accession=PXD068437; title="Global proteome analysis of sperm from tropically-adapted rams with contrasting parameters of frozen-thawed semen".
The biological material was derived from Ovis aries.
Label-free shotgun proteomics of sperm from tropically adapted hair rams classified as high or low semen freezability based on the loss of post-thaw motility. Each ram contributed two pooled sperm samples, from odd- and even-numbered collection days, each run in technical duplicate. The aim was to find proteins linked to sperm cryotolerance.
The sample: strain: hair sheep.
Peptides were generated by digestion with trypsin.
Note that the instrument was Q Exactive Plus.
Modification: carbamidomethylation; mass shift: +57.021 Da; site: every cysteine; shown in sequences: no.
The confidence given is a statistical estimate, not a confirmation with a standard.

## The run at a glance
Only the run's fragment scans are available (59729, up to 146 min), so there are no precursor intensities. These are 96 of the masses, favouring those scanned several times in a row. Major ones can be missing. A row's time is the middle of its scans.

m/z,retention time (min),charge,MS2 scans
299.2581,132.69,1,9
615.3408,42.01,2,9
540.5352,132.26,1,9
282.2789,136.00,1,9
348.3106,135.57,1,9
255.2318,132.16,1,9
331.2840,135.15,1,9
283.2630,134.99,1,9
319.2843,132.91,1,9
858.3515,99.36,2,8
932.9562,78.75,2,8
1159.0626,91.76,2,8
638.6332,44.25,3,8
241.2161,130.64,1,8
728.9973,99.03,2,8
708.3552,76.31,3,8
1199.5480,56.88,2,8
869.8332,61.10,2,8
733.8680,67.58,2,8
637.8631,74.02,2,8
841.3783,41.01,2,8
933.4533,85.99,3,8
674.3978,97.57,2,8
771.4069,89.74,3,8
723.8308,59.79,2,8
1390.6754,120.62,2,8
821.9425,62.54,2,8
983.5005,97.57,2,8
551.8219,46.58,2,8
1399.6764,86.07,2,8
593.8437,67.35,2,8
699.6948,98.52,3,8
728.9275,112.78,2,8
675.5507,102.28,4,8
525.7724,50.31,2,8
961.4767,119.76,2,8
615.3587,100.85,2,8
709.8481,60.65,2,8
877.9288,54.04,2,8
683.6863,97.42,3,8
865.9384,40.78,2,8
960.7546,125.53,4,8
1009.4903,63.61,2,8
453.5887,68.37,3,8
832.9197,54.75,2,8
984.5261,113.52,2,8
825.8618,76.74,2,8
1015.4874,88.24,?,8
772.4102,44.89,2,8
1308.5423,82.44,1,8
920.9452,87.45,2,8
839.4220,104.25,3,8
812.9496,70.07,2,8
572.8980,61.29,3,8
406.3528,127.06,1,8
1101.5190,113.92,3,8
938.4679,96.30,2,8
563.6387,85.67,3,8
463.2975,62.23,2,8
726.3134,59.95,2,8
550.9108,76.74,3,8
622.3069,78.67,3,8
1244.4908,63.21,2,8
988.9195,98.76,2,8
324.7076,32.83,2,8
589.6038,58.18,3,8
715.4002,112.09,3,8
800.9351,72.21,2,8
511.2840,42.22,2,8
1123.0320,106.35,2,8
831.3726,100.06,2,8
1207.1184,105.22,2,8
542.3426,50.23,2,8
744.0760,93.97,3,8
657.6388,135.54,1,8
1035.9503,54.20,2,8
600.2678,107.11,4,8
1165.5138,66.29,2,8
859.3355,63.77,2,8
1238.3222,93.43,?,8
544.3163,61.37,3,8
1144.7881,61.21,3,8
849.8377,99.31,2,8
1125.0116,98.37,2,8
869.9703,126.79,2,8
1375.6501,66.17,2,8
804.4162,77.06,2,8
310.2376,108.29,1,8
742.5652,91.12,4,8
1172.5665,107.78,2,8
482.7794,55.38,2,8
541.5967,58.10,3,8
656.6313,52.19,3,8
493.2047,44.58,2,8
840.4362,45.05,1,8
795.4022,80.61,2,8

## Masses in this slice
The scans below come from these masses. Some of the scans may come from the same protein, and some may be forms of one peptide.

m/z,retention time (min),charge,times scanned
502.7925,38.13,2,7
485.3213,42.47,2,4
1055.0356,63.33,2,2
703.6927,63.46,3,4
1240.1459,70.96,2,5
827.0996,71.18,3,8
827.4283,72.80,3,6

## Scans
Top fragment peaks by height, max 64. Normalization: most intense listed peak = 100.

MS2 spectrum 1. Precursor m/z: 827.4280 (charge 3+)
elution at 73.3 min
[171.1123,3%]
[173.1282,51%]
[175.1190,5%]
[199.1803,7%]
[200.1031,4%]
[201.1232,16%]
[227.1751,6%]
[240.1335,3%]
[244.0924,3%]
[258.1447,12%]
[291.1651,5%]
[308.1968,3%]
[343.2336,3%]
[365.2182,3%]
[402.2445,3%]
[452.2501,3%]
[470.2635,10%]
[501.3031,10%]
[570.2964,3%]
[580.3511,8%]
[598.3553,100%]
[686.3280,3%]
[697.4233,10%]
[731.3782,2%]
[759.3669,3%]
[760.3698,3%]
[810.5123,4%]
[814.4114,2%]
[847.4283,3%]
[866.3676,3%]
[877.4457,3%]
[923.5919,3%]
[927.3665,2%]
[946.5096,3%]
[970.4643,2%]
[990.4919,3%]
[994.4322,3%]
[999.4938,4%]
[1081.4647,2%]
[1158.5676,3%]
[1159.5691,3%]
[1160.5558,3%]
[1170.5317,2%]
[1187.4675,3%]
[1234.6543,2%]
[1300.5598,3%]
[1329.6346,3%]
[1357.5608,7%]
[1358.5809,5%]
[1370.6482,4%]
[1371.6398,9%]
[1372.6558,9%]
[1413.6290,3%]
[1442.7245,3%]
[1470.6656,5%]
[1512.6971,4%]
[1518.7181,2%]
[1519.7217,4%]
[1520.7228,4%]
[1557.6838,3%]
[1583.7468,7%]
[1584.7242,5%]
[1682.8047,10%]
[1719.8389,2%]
Peptide matches:
  TVGLDQAEN(deam)HQSFEILVPPLGSK [weak, 40%]
  TVGLDQ(deam)AENHQSFEILVPPLGSK [very weak, 30%]
  TVGLDQAENHQ(deam)SFEILVPPLGSK [very weak, 15%]
Source protein: Uncharacterized protein (LOC101120000, A0AC11D5U1)
Explained peaks for the first candidate:
y6: 598.3553
a2: 173.1282
b2: 201.1232
b3: 258.1447
y7: 697.4233
y5: 501.3031
y6-H2O: 580.3511
internal IL-CO: 199.1803
internal IL: 227.1751
y3: 291.1651
internal QA: 200.1031
y8: 810.5123
internal PPL: 308.1968
internal PPLGS: 452.2501
internal DQ: 244.0924
internal GL: 171.1123
b3-H2O: 240.1335
internal PPLG: 365.2182
b18++: 990.4919
b14: 1557.6838
y9: 923.5919
b22-H2O++: 1158.5676

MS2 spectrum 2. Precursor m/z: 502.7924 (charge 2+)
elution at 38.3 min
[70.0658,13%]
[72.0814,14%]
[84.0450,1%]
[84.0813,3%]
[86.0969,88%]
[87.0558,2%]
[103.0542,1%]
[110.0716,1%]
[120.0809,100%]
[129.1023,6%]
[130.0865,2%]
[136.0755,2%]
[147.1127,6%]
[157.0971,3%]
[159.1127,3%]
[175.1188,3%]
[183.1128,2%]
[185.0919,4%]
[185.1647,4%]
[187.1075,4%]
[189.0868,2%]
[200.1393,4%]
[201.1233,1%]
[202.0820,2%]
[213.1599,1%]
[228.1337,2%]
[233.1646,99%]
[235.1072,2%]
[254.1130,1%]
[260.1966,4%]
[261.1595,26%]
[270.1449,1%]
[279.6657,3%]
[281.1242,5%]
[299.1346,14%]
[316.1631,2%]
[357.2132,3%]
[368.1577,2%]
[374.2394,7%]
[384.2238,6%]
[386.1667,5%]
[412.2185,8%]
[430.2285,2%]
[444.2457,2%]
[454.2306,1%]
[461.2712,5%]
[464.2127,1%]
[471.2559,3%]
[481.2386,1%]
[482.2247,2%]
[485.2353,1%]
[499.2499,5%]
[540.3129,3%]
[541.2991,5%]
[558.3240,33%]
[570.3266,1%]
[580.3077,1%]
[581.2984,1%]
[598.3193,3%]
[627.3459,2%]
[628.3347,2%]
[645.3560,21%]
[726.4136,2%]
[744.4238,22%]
Peptide matches:
  FIVSPSNLK [very strong, 99%]
Source protein: Uncharacterized protein (LOC101120000, A0AC11D5U1)
Explained peaks:
immonium F: 120.0809
a2: 233.1646
immonium L/I: 86.0969
y5: 558.3240
b2: 261.1595
y7: 744.4238
y6: 645.3560
immonium V: 72.0814
internal PSN: 299.1346
immonium P: 70.0658
internal PSNL: 412.2185
y3: 374.2394
y1: 147.1127
y1-H2O: 129.1023
y4: 461.2712
internal SPSN: 386.1667
y5-NH3: 541.2991
internal PSN-H2O: 281.1242
y2: 260.1966
internal IV-CO: 185.1647
internal VS: 187.1075
internal NL-CO: 200.1393
internal SP: 185.0919
y3-NH3: 357.2132
immonium K-NH3: 84.0813
internal VS-CO: 159.1127
y5++: 279.6657
internal SP-CO: 157.0971
y5-H2O: 540.3129
y6-NH3: 628.3347
y1-NH3: 130.0865
y7-H2O: 726.4136
immonium N: 87.0558
y6-H2O: 627.3459
internal NL: 228.1337
y4-NH3: 444.2457
internal SN: 202.0820
internal IV: 213.1599

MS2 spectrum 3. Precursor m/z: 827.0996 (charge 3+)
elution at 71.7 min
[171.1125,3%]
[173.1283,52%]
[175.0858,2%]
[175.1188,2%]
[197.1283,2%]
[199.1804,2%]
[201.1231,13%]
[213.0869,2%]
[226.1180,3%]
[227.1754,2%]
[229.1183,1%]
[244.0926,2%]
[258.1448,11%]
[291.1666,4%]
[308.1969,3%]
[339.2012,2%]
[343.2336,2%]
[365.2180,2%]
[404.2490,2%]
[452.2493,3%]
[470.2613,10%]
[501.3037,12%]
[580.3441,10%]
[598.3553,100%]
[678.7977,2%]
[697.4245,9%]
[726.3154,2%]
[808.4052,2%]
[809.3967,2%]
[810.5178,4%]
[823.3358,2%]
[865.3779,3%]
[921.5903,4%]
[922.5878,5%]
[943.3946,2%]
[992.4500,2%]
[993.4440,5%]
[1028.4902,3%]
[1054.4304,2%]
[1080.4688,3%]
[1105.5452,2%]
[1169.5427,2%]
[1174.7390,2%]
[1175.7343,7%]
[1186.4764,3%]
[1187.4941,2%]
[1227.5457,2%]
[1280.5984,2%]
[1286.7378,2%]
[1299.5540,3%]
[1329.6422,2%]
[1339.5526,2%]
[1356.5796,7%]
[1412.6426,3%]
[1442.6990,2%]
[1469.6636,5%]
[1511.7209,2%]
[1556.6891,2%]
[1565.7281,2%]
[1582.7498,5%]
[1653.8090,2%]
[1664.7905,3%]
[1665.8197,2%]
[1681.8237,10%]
Peptide matches:
  TVGLDQAENHQSFEILVPPLGSK [very strong, 99%]
Source protein: Uncharacterized protein (LOC101120000, A0AC11D5U1)
Explained peaks:
y6: 598.3553
a2: 173.1283
b2: 201.1231
y5: 501.3037
b3: 258.1448
y6-H2O: 580.3441
y7: 697.4245
y3: 291.1666
internal PPL: 308.1969
internal PPLGS: 452.2493
internal GL: 171.1125
internal PPLG: 365.2180
b14: 1556.6891
internal DQ: 244.0926
internal VP: 197.1283
y4: 404.2490
y12: 1286.7378
internal IL: 227.1754
internal IL-CO: 199.1804
b12: 1280.5984
internal LD: 229.1183

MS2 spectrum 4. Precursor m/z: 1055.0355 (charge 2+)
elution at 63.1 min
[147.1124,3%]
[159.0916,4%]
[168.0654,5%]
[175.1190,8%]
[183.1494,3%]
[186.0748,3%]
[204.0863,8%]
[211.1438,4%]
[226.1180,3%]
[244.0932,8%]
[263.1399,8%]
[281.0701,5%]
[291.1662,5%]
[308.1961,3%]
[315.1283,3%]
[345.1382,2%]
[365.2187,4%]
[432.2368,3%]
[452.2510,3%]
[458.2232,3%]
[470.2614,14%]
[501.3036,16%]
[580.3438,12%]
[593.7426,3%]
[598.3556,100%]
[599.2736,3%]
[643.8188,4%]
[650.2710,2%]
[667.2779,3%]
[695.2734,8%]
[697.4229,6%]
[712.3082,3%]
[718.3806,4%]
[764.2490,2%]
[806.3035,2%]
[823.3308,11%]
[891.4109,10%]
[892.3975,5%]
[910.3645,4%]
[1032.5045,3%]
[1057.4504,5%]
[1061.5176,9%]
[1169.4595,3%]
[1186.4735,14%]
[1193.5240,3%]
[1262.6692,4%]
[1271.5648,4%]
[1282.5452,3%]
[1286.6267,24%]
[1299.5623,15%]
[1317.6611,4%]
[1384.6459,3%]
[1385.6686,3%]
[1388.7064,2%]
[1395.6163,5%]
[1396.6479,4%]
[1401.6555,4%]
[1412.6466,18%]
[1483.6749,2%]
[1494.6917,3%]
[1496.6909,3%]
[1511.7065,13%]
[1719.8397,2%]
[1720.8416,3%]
Compared with scan 3, the neutral mass is about 370.22 Da lighter. The peaks in common include that scan's y3, y5, y6 and y7. Moved by the same mass: scan 3's b12 to 910.3645 (b8 here), b14 to 1186.4735 (b10 here).
Peptide matches:
  DQAENHQSFEILVPPLGSK [very strong, 99%]
Source protein: Uncharacterized protein (LOC101120000, A0AC11D5U1)
Explained peaks:
y6: 598.3556
b12: 1412.6466
y5: 501.3036
b11: 1299.5623
b10: 1186.4735
b13: 1511.7065
y6-H2O: 580.3438
b7: 823.3308
b2: 244.0932
b6: 695.2734
y7: 697.4229
y3: 291.1662
b12-NH3: 1395.6163
internal PPLG: 365.2187
b8: 910.3645
a11: 1271.5648
internal PL: 211.1438
a6: 667.2779
internal PPLGS: 452.2510
internal PL-CO: 183.1494
b10++: 593.7426
b11-NH3: 1282.5452
b10-NH3: 1169.4595
b3: 315.1283
a12: 1384.6459
y1: 147.1124
b13-NH3: 1494.6917
internal PPL: 308.1961
b7-NH3: 806.3035

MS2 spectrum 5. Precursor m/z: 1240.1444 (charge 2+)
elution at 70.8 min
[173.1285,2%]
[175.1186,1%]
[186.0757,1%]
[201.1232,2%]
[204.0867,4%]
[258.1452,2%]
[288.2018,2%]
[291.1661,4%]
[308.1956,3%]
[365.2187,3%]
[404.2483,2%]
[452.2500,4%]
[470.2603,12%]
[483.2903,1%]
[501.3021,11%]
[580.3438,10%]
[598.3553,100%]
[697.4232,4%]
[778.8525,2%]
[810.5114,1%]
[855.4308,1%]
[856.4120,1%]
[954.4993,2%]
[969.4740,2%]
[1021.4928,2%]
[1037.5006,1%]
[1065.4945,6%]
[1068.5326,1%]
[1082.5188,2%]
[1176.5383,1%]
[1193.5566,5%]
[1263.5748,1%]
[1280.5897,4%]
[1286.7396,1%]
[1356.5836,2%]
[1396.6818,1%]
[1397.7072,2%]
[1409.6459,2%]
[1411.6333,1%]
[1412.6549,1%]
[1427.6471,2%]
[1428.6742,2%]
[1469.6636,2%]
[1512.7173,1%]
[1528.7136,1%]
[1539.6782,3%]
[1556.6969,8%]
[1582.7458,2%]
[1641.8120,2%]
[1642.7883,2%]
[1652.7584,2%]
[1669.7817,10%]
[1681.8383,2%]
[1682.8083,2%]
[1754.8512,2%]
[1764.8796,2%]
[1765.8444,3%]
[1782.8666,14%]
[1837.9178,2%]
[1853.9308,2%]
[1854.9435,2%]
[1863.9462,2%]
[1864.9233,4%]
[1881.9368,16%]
Same neutral mass as scan 3, in a different charge state. The peaks in common include that scan's b12, b14, y3, y4, y5, y6, y7 and y12.
Peptide matches:
  TVGLDQAENHQSFEILVPPLGSK [very strong, 99%]
Source protein: Uncharacterized protein (LOC101120000, A0AC11D5U1)
Explained peaks:
y6: 598.3553
b17: 1881.9368
b16: 1782.8666
y5: 501.3021
y6-H2O: 580.3438
b15: 1669.7817
b14: 1556.6969
b10: 1065.4945
b11: 1193.5566
y3: 291.1661
b17-NH3: 1864.9233
internal PPLGS: 452.2500
b12: 1280.5897
y7: 697.4232
internal PPL: 308.1956
b16-NH3: 1765.8444
internal PPLG: 365.2187
b14-NH3: 1539.6782
a17 isotope: 1854.9435
a2: 173.1285
b15-NH3: 1652.7584
b13: 1427.6471
b3: 258.1452
b14++: 778.8525
a17: 1853.9308
b2: 201.1232
b13-H2O: 1409.6459
y4: 404.2483
y8: 810.5114
y5-H2O: 483.2903
b11-NH3: 1176.5383
y12: 1286.7396
a10: 1037.5006

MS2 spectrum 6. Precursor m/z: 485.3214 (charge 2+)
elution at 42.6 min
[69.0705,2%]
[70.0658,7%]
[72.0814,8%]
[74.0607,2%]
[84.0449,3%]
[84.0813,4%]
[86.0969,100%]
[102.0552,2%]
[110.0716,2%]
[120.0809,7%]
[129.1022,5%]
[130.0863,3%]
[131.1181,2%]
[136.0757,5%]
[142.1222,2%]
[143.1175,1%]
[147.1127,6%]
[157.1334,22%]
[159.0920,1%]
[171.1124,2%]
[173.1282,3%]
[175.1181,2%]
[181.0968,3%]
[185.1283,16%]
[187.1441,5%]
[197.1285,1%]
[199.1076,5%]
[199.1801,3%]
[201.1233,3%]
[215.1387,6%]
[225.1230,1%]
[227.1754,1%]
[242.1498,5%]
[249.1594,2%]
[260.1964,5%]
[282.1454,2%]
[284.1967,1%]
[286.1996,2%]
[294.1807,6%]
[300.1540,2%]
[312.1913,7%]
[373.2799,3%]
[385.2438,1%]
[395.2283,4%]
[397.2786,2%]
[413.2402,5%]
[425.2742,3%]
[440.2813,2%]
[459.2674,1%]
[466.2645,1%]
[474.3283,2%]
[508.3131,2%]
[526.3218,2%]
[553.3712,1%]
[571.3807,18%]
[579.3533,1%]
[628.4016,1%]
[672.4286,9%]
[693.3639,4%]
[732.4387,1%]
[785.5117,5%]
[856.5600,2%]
Peptide matches:
  LAITPTIIK [very strong, 99%]
Source protein: Uncharacterized protein (LOC101120000, A0AC11D5U1)
Explained peaks:
immonium L/I: 86.0969
a2: 157.1334
y5: 571.3807
b2: 185.1283
y6: 672.4286
internal ITP: 312.1913
immonium P: 70.0658
y1: 147.1127
internal ITP-H2O: 294.1807
internal IT: 215.1387
internal IT-CO: 187.1441
internal ITPT: 413.2402
y2: 260.1964
y1-H2O: 129.1022
internal TP: 199.1076
y7: 785.5117
immonium K-NH3: 84.0813
internal TP-H2O: 181.0968
internal PTII: 425.2742
y3: 373.2799
y1-NH3: 130.0863
internal II-CO: 199.1801
immonium T: 74.0607
internal TPT-H2O: 282.1454
y4: 474.3283
internal TPT: 300.1540
internal TP-CO: 171.1124
b6-H2O: 579.3533
internal II: 227.1754
y5-H2O: 553.3712
internal IT-H2O: 197.1285

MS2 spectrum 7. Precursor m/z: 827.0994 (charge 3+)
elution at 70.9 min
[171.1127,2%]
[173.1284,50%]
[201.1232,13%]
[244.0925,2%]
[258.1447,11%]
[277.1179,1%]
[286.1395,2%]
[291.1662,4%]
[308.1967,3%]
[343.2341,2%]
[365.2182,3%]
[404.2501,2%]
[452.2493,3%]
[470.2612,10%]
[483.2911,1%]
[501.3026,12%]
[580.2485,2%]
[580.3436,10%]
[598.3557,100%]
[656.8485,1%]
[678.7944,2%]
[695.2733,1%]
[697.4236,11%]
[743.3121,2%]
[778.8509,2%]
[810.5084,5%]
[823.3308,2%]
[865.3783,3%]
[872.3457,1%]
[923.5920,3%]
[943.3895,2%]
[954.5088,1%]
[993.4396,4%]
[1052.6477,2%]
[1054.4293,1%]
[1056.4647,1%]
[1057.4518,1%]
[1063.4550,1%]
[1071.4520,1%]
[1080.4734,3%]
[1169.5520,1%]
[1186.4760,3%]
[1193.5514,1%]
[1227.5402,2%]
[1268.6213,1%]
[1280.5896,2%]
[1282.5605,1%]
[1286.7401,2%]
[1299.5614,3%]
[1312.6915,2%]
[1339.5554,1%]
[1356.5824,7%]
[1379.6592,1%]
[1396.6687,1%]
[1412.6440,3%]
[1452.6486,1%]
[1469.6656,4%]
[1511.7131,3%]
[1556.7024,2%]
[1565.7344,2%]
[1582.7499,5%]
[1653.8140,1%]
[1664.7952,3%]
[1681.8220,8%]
The same precursor as scan 3. Recurring here: scan 3's b12, b14, y3, y4, y5, y6, y7 and y12.
Peptide matches:
  TVGLDQAENHQSFEILVPPLGSK [very strong, 99%]
Source protein: Uncharacterized protein (LOC101120000, A0AC11D5U1)
Explained peaks:
y6: 598.3557
a2: 173.1284
b2: 201.1232
y5: 501.3026
b3: 258.1447
y7: 697.4236
y6-H2O: 580.3436
y8: 810.5084
y3: 291.1662
internal PPL: 308.1967
y9: 923.5920
internal PPLGS: 452.2493
internal PPLG: 365.2182
b14: 1556.7024
internal DQ: 244.0925
b12: 1280.5896
y12: 1286.7401
internal GL: 171.1127
y4: 404.2501
b14++: 778.8509
internal GLD: 286.1395
y5-H2O: 483.2911
internal FE: 277.1179
b11: 1193.5514

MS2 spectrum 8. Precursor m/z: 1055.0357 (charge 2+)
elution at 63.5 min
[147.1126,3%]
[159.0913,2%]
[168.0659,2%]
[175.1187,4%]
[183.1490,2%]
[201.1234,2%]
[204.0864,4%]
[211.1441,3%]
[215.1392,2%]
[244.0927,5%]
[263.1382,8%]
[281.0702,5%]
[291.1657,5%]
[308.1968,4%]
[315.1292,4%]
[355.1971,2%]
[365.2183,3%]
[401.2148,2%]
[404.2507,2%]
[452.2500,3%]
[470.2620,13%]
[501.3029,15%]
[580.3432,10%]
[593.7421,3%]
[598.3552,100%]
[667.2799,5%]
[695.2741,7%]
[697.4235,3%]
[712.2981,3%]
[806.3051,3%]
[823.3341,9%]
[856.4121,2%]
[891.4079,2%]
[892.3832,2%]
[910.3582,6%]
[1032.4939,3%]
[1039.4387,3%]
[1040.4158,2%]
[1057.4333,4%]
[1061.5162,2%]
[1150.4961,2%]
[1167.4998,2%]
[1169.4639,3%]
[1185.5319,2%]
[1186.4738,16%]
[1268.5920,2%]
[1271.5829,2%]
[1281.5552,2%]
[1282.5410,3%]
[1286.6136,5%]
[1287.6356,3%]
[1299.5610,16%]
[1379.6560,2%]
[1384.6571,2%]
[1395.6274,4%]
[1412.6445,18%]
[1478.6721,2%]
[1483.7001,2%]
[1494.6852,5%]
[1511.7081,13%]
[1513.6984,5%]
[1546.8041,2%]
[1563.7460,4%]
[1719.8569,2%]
The same precursor as scan 4 and at about the same time. The peaks in common include that scan's b11, b12, b13, y1, y3, y5, y6 and y7.
Peptide matches:
  DQAENHQSFEILVPPLGSK [very strong, 99%]
Source protein: Uncharacterized protein (LOC101120000, A0AC11D5U1)
Explained peaks:
y6: 598.3552
b12: 1412.6445
b10: 1186.4738
b11: 1299.5610
y5: 501.3029
b13: 1511.7081
y6-H2O: 580.3432
b7: 823.3341
b6: 695.2741
b8: 910.3582
b13-NH3: 1494.6852
y3: 291.1657
a6: 667.2799
b2: 244.0927
b12-NH3: 1395.6274
internal PPL: 308.1968
b3: 315.1292
b9: 1057.4333
internal PPLG: 365.2183
b11-NH3: 1282.5410
internal PPLGS: 452.2500
internal PL: 211.1441
y7: 697.4235
b7-NH3: 806.3051
y1: 147.1126
b10++: 593.7421
b9-NH3: 1040.4158
internal PL-CO: 183.1490
a12: 1384.6571
b11-H2O: 1281.5552
y4: 404.2507
internal PLGS: 355.1971

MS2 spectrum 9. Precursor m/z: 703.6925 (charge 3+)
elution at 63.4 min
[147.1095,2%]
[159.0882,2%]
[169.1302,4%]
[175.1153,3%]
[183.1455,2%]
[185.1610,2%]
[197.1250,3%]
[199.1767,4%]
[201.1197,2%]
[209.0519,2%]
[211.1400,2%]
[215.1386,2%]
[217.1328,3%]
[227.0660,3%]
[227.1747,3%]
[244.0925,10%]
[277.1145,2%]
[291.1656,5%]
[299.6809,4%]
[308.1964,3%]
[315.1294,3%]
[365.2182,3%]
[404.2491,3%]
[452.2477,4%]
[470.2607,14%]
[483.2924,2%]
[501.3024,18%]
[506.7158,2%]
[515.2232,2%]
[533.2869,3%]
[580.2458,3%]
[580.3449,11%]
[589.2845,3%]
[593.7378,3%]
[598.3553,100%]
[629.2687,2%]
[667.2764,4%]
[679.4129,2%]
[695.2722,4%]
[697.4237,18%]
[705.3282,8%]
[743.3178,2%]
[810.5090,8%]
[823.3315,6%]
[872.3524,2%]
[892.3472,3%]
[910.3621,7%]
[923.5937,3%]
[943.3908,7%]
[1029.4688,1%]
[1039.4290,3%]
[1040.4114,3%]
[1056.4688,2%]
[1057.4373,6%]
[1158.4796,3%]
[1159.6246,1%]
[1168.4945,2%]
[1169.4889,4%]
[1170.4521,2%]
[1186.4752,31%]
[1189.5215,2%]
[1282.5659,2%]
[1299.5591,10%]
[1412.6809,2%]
The same neutral mass as scan 4, in a different charge state and at about the same time. Shared peaks include that scan's b8, b10, b10++, b11, y3, y5, y6 and y7.
Peptide matches:
  DQAENHQSFEILVPPLGSK [very strong, 99%]
Source protein: Uncharacterized protein (LOC101120000, A0AC11D5U1)
Explained peaks:
y6: 598.3553
b10: 1186.4752
y5: 501.3024
y7: 697.4237
y6-H2O: 580.3449
b2: 244.0925
b11: 1299.5591
y8: 810.5090
b8: 910.3621
b9: 1057.4373
b7: 823.3315
y3: 291.1656
b6: 695.2722
y6++: 299.6809
a6: 667.2764
internal PPLGS: 452.2477
b10++: 593.7378
b9-H2O: 1039.4290
internal PPL: 308.1964
b2-NH3: 227.0660
b8-H2O: 892.3472
internal PPLG: 365.2182
y9: 923.5937
internal IL: 227.1747
b9-NH3: 1040.4114
b3: 315.1294
a10: 1158.4796
y4: 404.2491
y5-H2O: 483.2924
y7-H2O: 679.4129

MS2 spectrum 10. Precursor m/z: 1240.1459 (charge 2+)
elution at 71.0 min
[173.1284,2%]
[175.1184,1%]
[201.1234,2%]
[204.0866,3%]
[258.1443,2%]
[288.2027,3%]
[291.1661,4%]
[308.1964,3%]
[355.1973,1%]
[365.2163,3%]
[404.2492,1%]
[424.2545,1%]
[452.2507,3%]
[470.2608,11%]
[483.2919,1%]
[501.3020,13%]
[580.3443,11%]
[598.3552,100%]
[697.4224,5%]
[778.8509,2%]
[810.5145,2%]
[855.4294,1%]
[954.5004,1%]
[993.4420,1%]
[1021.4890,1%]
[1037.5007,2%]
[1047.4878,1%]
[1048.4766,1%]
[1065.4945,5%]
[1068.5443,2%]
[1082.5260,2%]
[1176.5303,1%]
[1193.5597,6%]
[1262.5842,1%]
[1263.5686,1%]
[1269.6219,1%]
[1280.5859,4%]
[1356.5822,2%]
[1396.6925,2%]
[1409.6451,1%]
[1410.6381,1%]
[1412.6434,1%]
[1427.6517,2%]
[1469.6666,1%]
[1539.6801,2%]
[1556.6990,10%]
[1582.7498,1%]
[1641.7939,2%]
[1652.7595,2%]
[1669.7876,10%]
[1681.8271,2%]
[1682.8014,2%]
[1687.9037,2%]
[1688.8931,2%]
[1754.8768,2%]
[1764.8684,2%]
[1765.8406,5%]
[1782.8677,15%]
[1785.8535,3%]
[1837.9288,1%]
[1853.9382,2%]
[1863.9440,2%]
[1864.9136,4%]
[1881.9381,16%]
Same neutral mass as scan 3, in a different charge state. Shared peaks include that scan's b3, b12, b14, y3, y4, y5, y6 and y7.
Peptide matches:
  TVGLDQAENHQSFEILVPPLGSK [very strong, 99%]
Source protein: Uncharacterized protein (LOC101120000, A0AC11D5U1)
Explained peaks:
y6: 598.3552
b17: 1881.9381
b16: 1782.8677
y5: 501.3020
y6-H2O: 580.3443
b14: 1556.6990
b15: 1669.7876
b11: 1193.5597
b10: 1065.4945
b16-NH3: 1765.8406
y7: 697.4224
b17-NH3: 1864.9136
y3: 291.1661
b12: 1280.5859
internal PPLGS: 452.2507
internal PPL: 308.1964
internal PPLG: 365.2163
a17: 1853.9382
a2: 173.1284
b13: 1427.6517
a10: 1037.5007
a15: 1641.7939
b3: 258.1443
b15-NH3: 1652.7595
b14-NH3: 1539.6801
b14++: 778.8509
b2: 201.1234
y8: 810.5145
b16-H2O: 1764.8684
a16: 1754.8768
b13-NH3: 1410.6381
b11-NH3: 1176.5303
y4: 404.2492
b13-H2O: 1409.6451
internal PLGS: 355.1973
y5-H2O: 483.2919
b12-NH3: 1263.5686
b10-NH3: 1048.4766
b10-H2O: 1047.4878
b12-H2O: 1262.5842

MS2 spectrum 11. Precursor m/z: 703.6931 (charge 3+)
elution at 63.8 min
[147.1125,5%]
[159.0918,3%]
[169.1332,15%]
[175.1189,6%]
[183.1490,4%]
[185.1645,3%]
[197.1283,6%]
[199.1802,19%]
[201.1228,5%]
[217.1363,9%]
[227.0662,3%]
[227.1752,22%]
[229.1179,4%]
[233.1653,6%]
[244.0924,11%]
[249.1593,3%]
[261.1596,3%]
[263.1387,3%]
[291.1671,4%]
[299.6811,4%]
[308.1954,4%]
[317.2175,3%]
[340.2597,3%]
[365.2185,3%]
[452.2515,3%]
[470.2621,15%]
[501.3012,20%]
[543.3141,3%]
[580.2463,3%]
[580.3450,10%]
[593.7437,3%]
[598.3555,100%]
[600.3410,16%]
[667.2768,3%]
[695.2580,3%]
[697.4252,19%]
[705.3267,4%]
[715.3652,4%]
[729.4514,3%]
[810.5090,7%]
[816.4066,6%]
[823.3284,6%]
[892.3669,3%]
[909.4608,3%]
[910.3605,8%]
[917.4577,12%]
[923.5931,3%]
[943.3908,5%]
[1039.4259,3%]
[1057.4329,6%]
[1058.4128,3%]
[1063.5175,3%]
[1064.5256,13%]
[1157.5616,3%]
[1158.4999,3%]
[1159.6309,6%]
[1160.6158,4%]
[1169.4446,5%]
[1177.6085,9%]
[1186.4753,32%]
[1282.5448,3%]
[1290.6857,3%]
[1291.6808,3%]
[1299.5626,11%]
The same neutral mass as scan 8, in a different charge state and at about the same time. The peaks in common include scan 8's b10, b10++, b11, y1, y3, y5, y6 and y7.
Peptide matches:
  DQAENHQSFEILVPPLGSK [very strong, 99%]
Source protein: Uncharacterized protein (LOC101120000, A0AC11D5U1)
Explained peaks:
y6: 598.3555
b10: 1186.4753
internal IL: 227.1752
y5: 501.3012
internal IL-CO: 199.1802
y7: 697.4252
internal VP-CO: 169.1332
b11: 1299.5626
b2: 244.0924
y6-H2O: 580.3450
b8: 910.3605
y8: 810.5090
b9: 1057.4329
b7: 823.3284
internal VP: 197.1283
y1: 147.1125
b10-NH3: 1169.4446
internal PPL: 308.1954
y3: 291.1671
y6++: 299.6811
b2-NH3: 227.0662
internal PPLGS: 452.2515
b9-H2O: 1039.4259
y9: 923.5931
internal PPLG: 365.2185
b10++: 593.7437
b11-NH3: 1282.5448

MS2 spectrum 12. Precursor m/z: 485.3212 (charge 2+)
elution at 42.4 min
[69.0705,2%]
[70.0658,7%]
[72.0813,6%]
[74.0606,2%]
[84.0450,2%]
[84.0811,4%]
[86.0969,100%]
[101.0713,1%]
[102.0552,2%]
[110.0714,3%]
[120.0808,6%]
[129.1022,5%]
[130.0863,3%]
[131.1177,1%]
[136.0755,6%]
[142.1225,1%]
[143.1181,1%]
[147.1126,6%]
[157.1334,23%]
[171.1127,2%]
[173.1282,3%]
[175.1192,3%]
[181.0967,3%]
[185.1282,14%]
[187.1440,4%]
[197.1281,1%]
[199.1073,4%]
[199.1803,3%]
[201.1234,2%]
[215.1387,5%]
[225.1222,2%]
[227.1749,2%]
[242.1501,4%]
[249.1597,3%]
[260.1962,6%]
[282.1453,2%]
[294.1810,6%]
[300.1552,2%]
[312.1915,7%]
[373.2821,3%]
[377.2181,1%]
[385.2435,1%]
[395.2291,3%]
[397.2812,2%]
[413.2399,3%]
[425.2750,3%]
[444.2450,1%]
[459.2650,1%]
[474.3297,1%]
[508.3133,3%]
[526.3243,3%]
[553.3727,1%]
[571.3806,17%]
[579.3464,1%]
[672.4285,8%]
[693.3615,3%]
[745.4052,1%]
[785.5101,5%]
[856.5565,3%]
Same precursor as scan 6 and at about the same time. Recurring here: that scan's b2, y1, y2, y3, y4, y5, y6 and y7.
Peptide matches:
  LAITPTIIK [very strong, 99%]
Source protein: Uncharacterized protein (LOC101120000, A0AC11D5U1)
Explained peaks:
immonium L/I: 86.0969
a2: 157.1334
y5: 571.3806
b2: 185.1282
y6: 672.4285
immonium P: 70.0658
internal ITP: 312.1915
y2: 260.1962
internal ITP-H2O: 294.1810
y1: 147.1126
internal IT: 215.1387
y1-H2O: 129.1022
y7: 785.5101
internal TP: 199.1073
immonium K-NH3: 84.0811
internal IT-CO: 187.1440
internal ITPT: 413.2399
internal II-CO: 199.1803
internal PTII: 425.2750
y1-NH3: 130.0863
internal TP-H2O: 181.0967
y8: 856.5565
y3: 373.2821
immonium T: 74.0606
internal TPT: 300.1552
internal II: 227.1749
internal TPT-H2O: 282.1453
internal TP-CO: 171.1127
y4: 474.3297
y5-H2O: 553.3727
b6-H2O: 579.3464
internal IT-H2O: 197.1281

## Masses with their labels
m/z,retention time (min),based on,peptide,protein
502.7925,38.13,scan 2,FIVSPSNLK,Uncharacterized protein (A0AC11D5U1)
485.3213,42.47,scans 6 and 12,LAITPTIIK,Uncharacterized protein (A0AC11D5U1)
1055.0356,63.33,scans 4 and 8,DQAENHQSFEILVPPLGSK,Uncharacterized protein (A0AC11D5U1)
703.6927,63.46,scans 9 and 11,DQAENHQSFEILVPPLGSK,Uncharacterized protein (A0AC11D5U1)
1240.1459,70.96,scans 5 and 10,TVGLDQAENHQSFEILVPPLGSK,Uncharacterized protein (A0AC11D5U1)
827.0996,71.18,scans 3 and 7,TVGLDQAENHQSFEILVPPLGSK,Uncharacterized protein (A0AC11D5U1)
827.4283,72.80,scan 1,TVGLDQAEN(deam)HQSFEILVPPLGSK (site uncertain),Uncharacterized protein (A0AC11D5U1)

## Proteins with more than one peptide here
- Scans 1, 2, 3, 4, 5, 6, 7, 8, 9, 10, 11 and 12: 4 peptides of Uncharacterized protein (LOC101120000, A0AC11D5U1). These scans cover residues 155-177, 184-192 and 497-505 of its 2635 residues.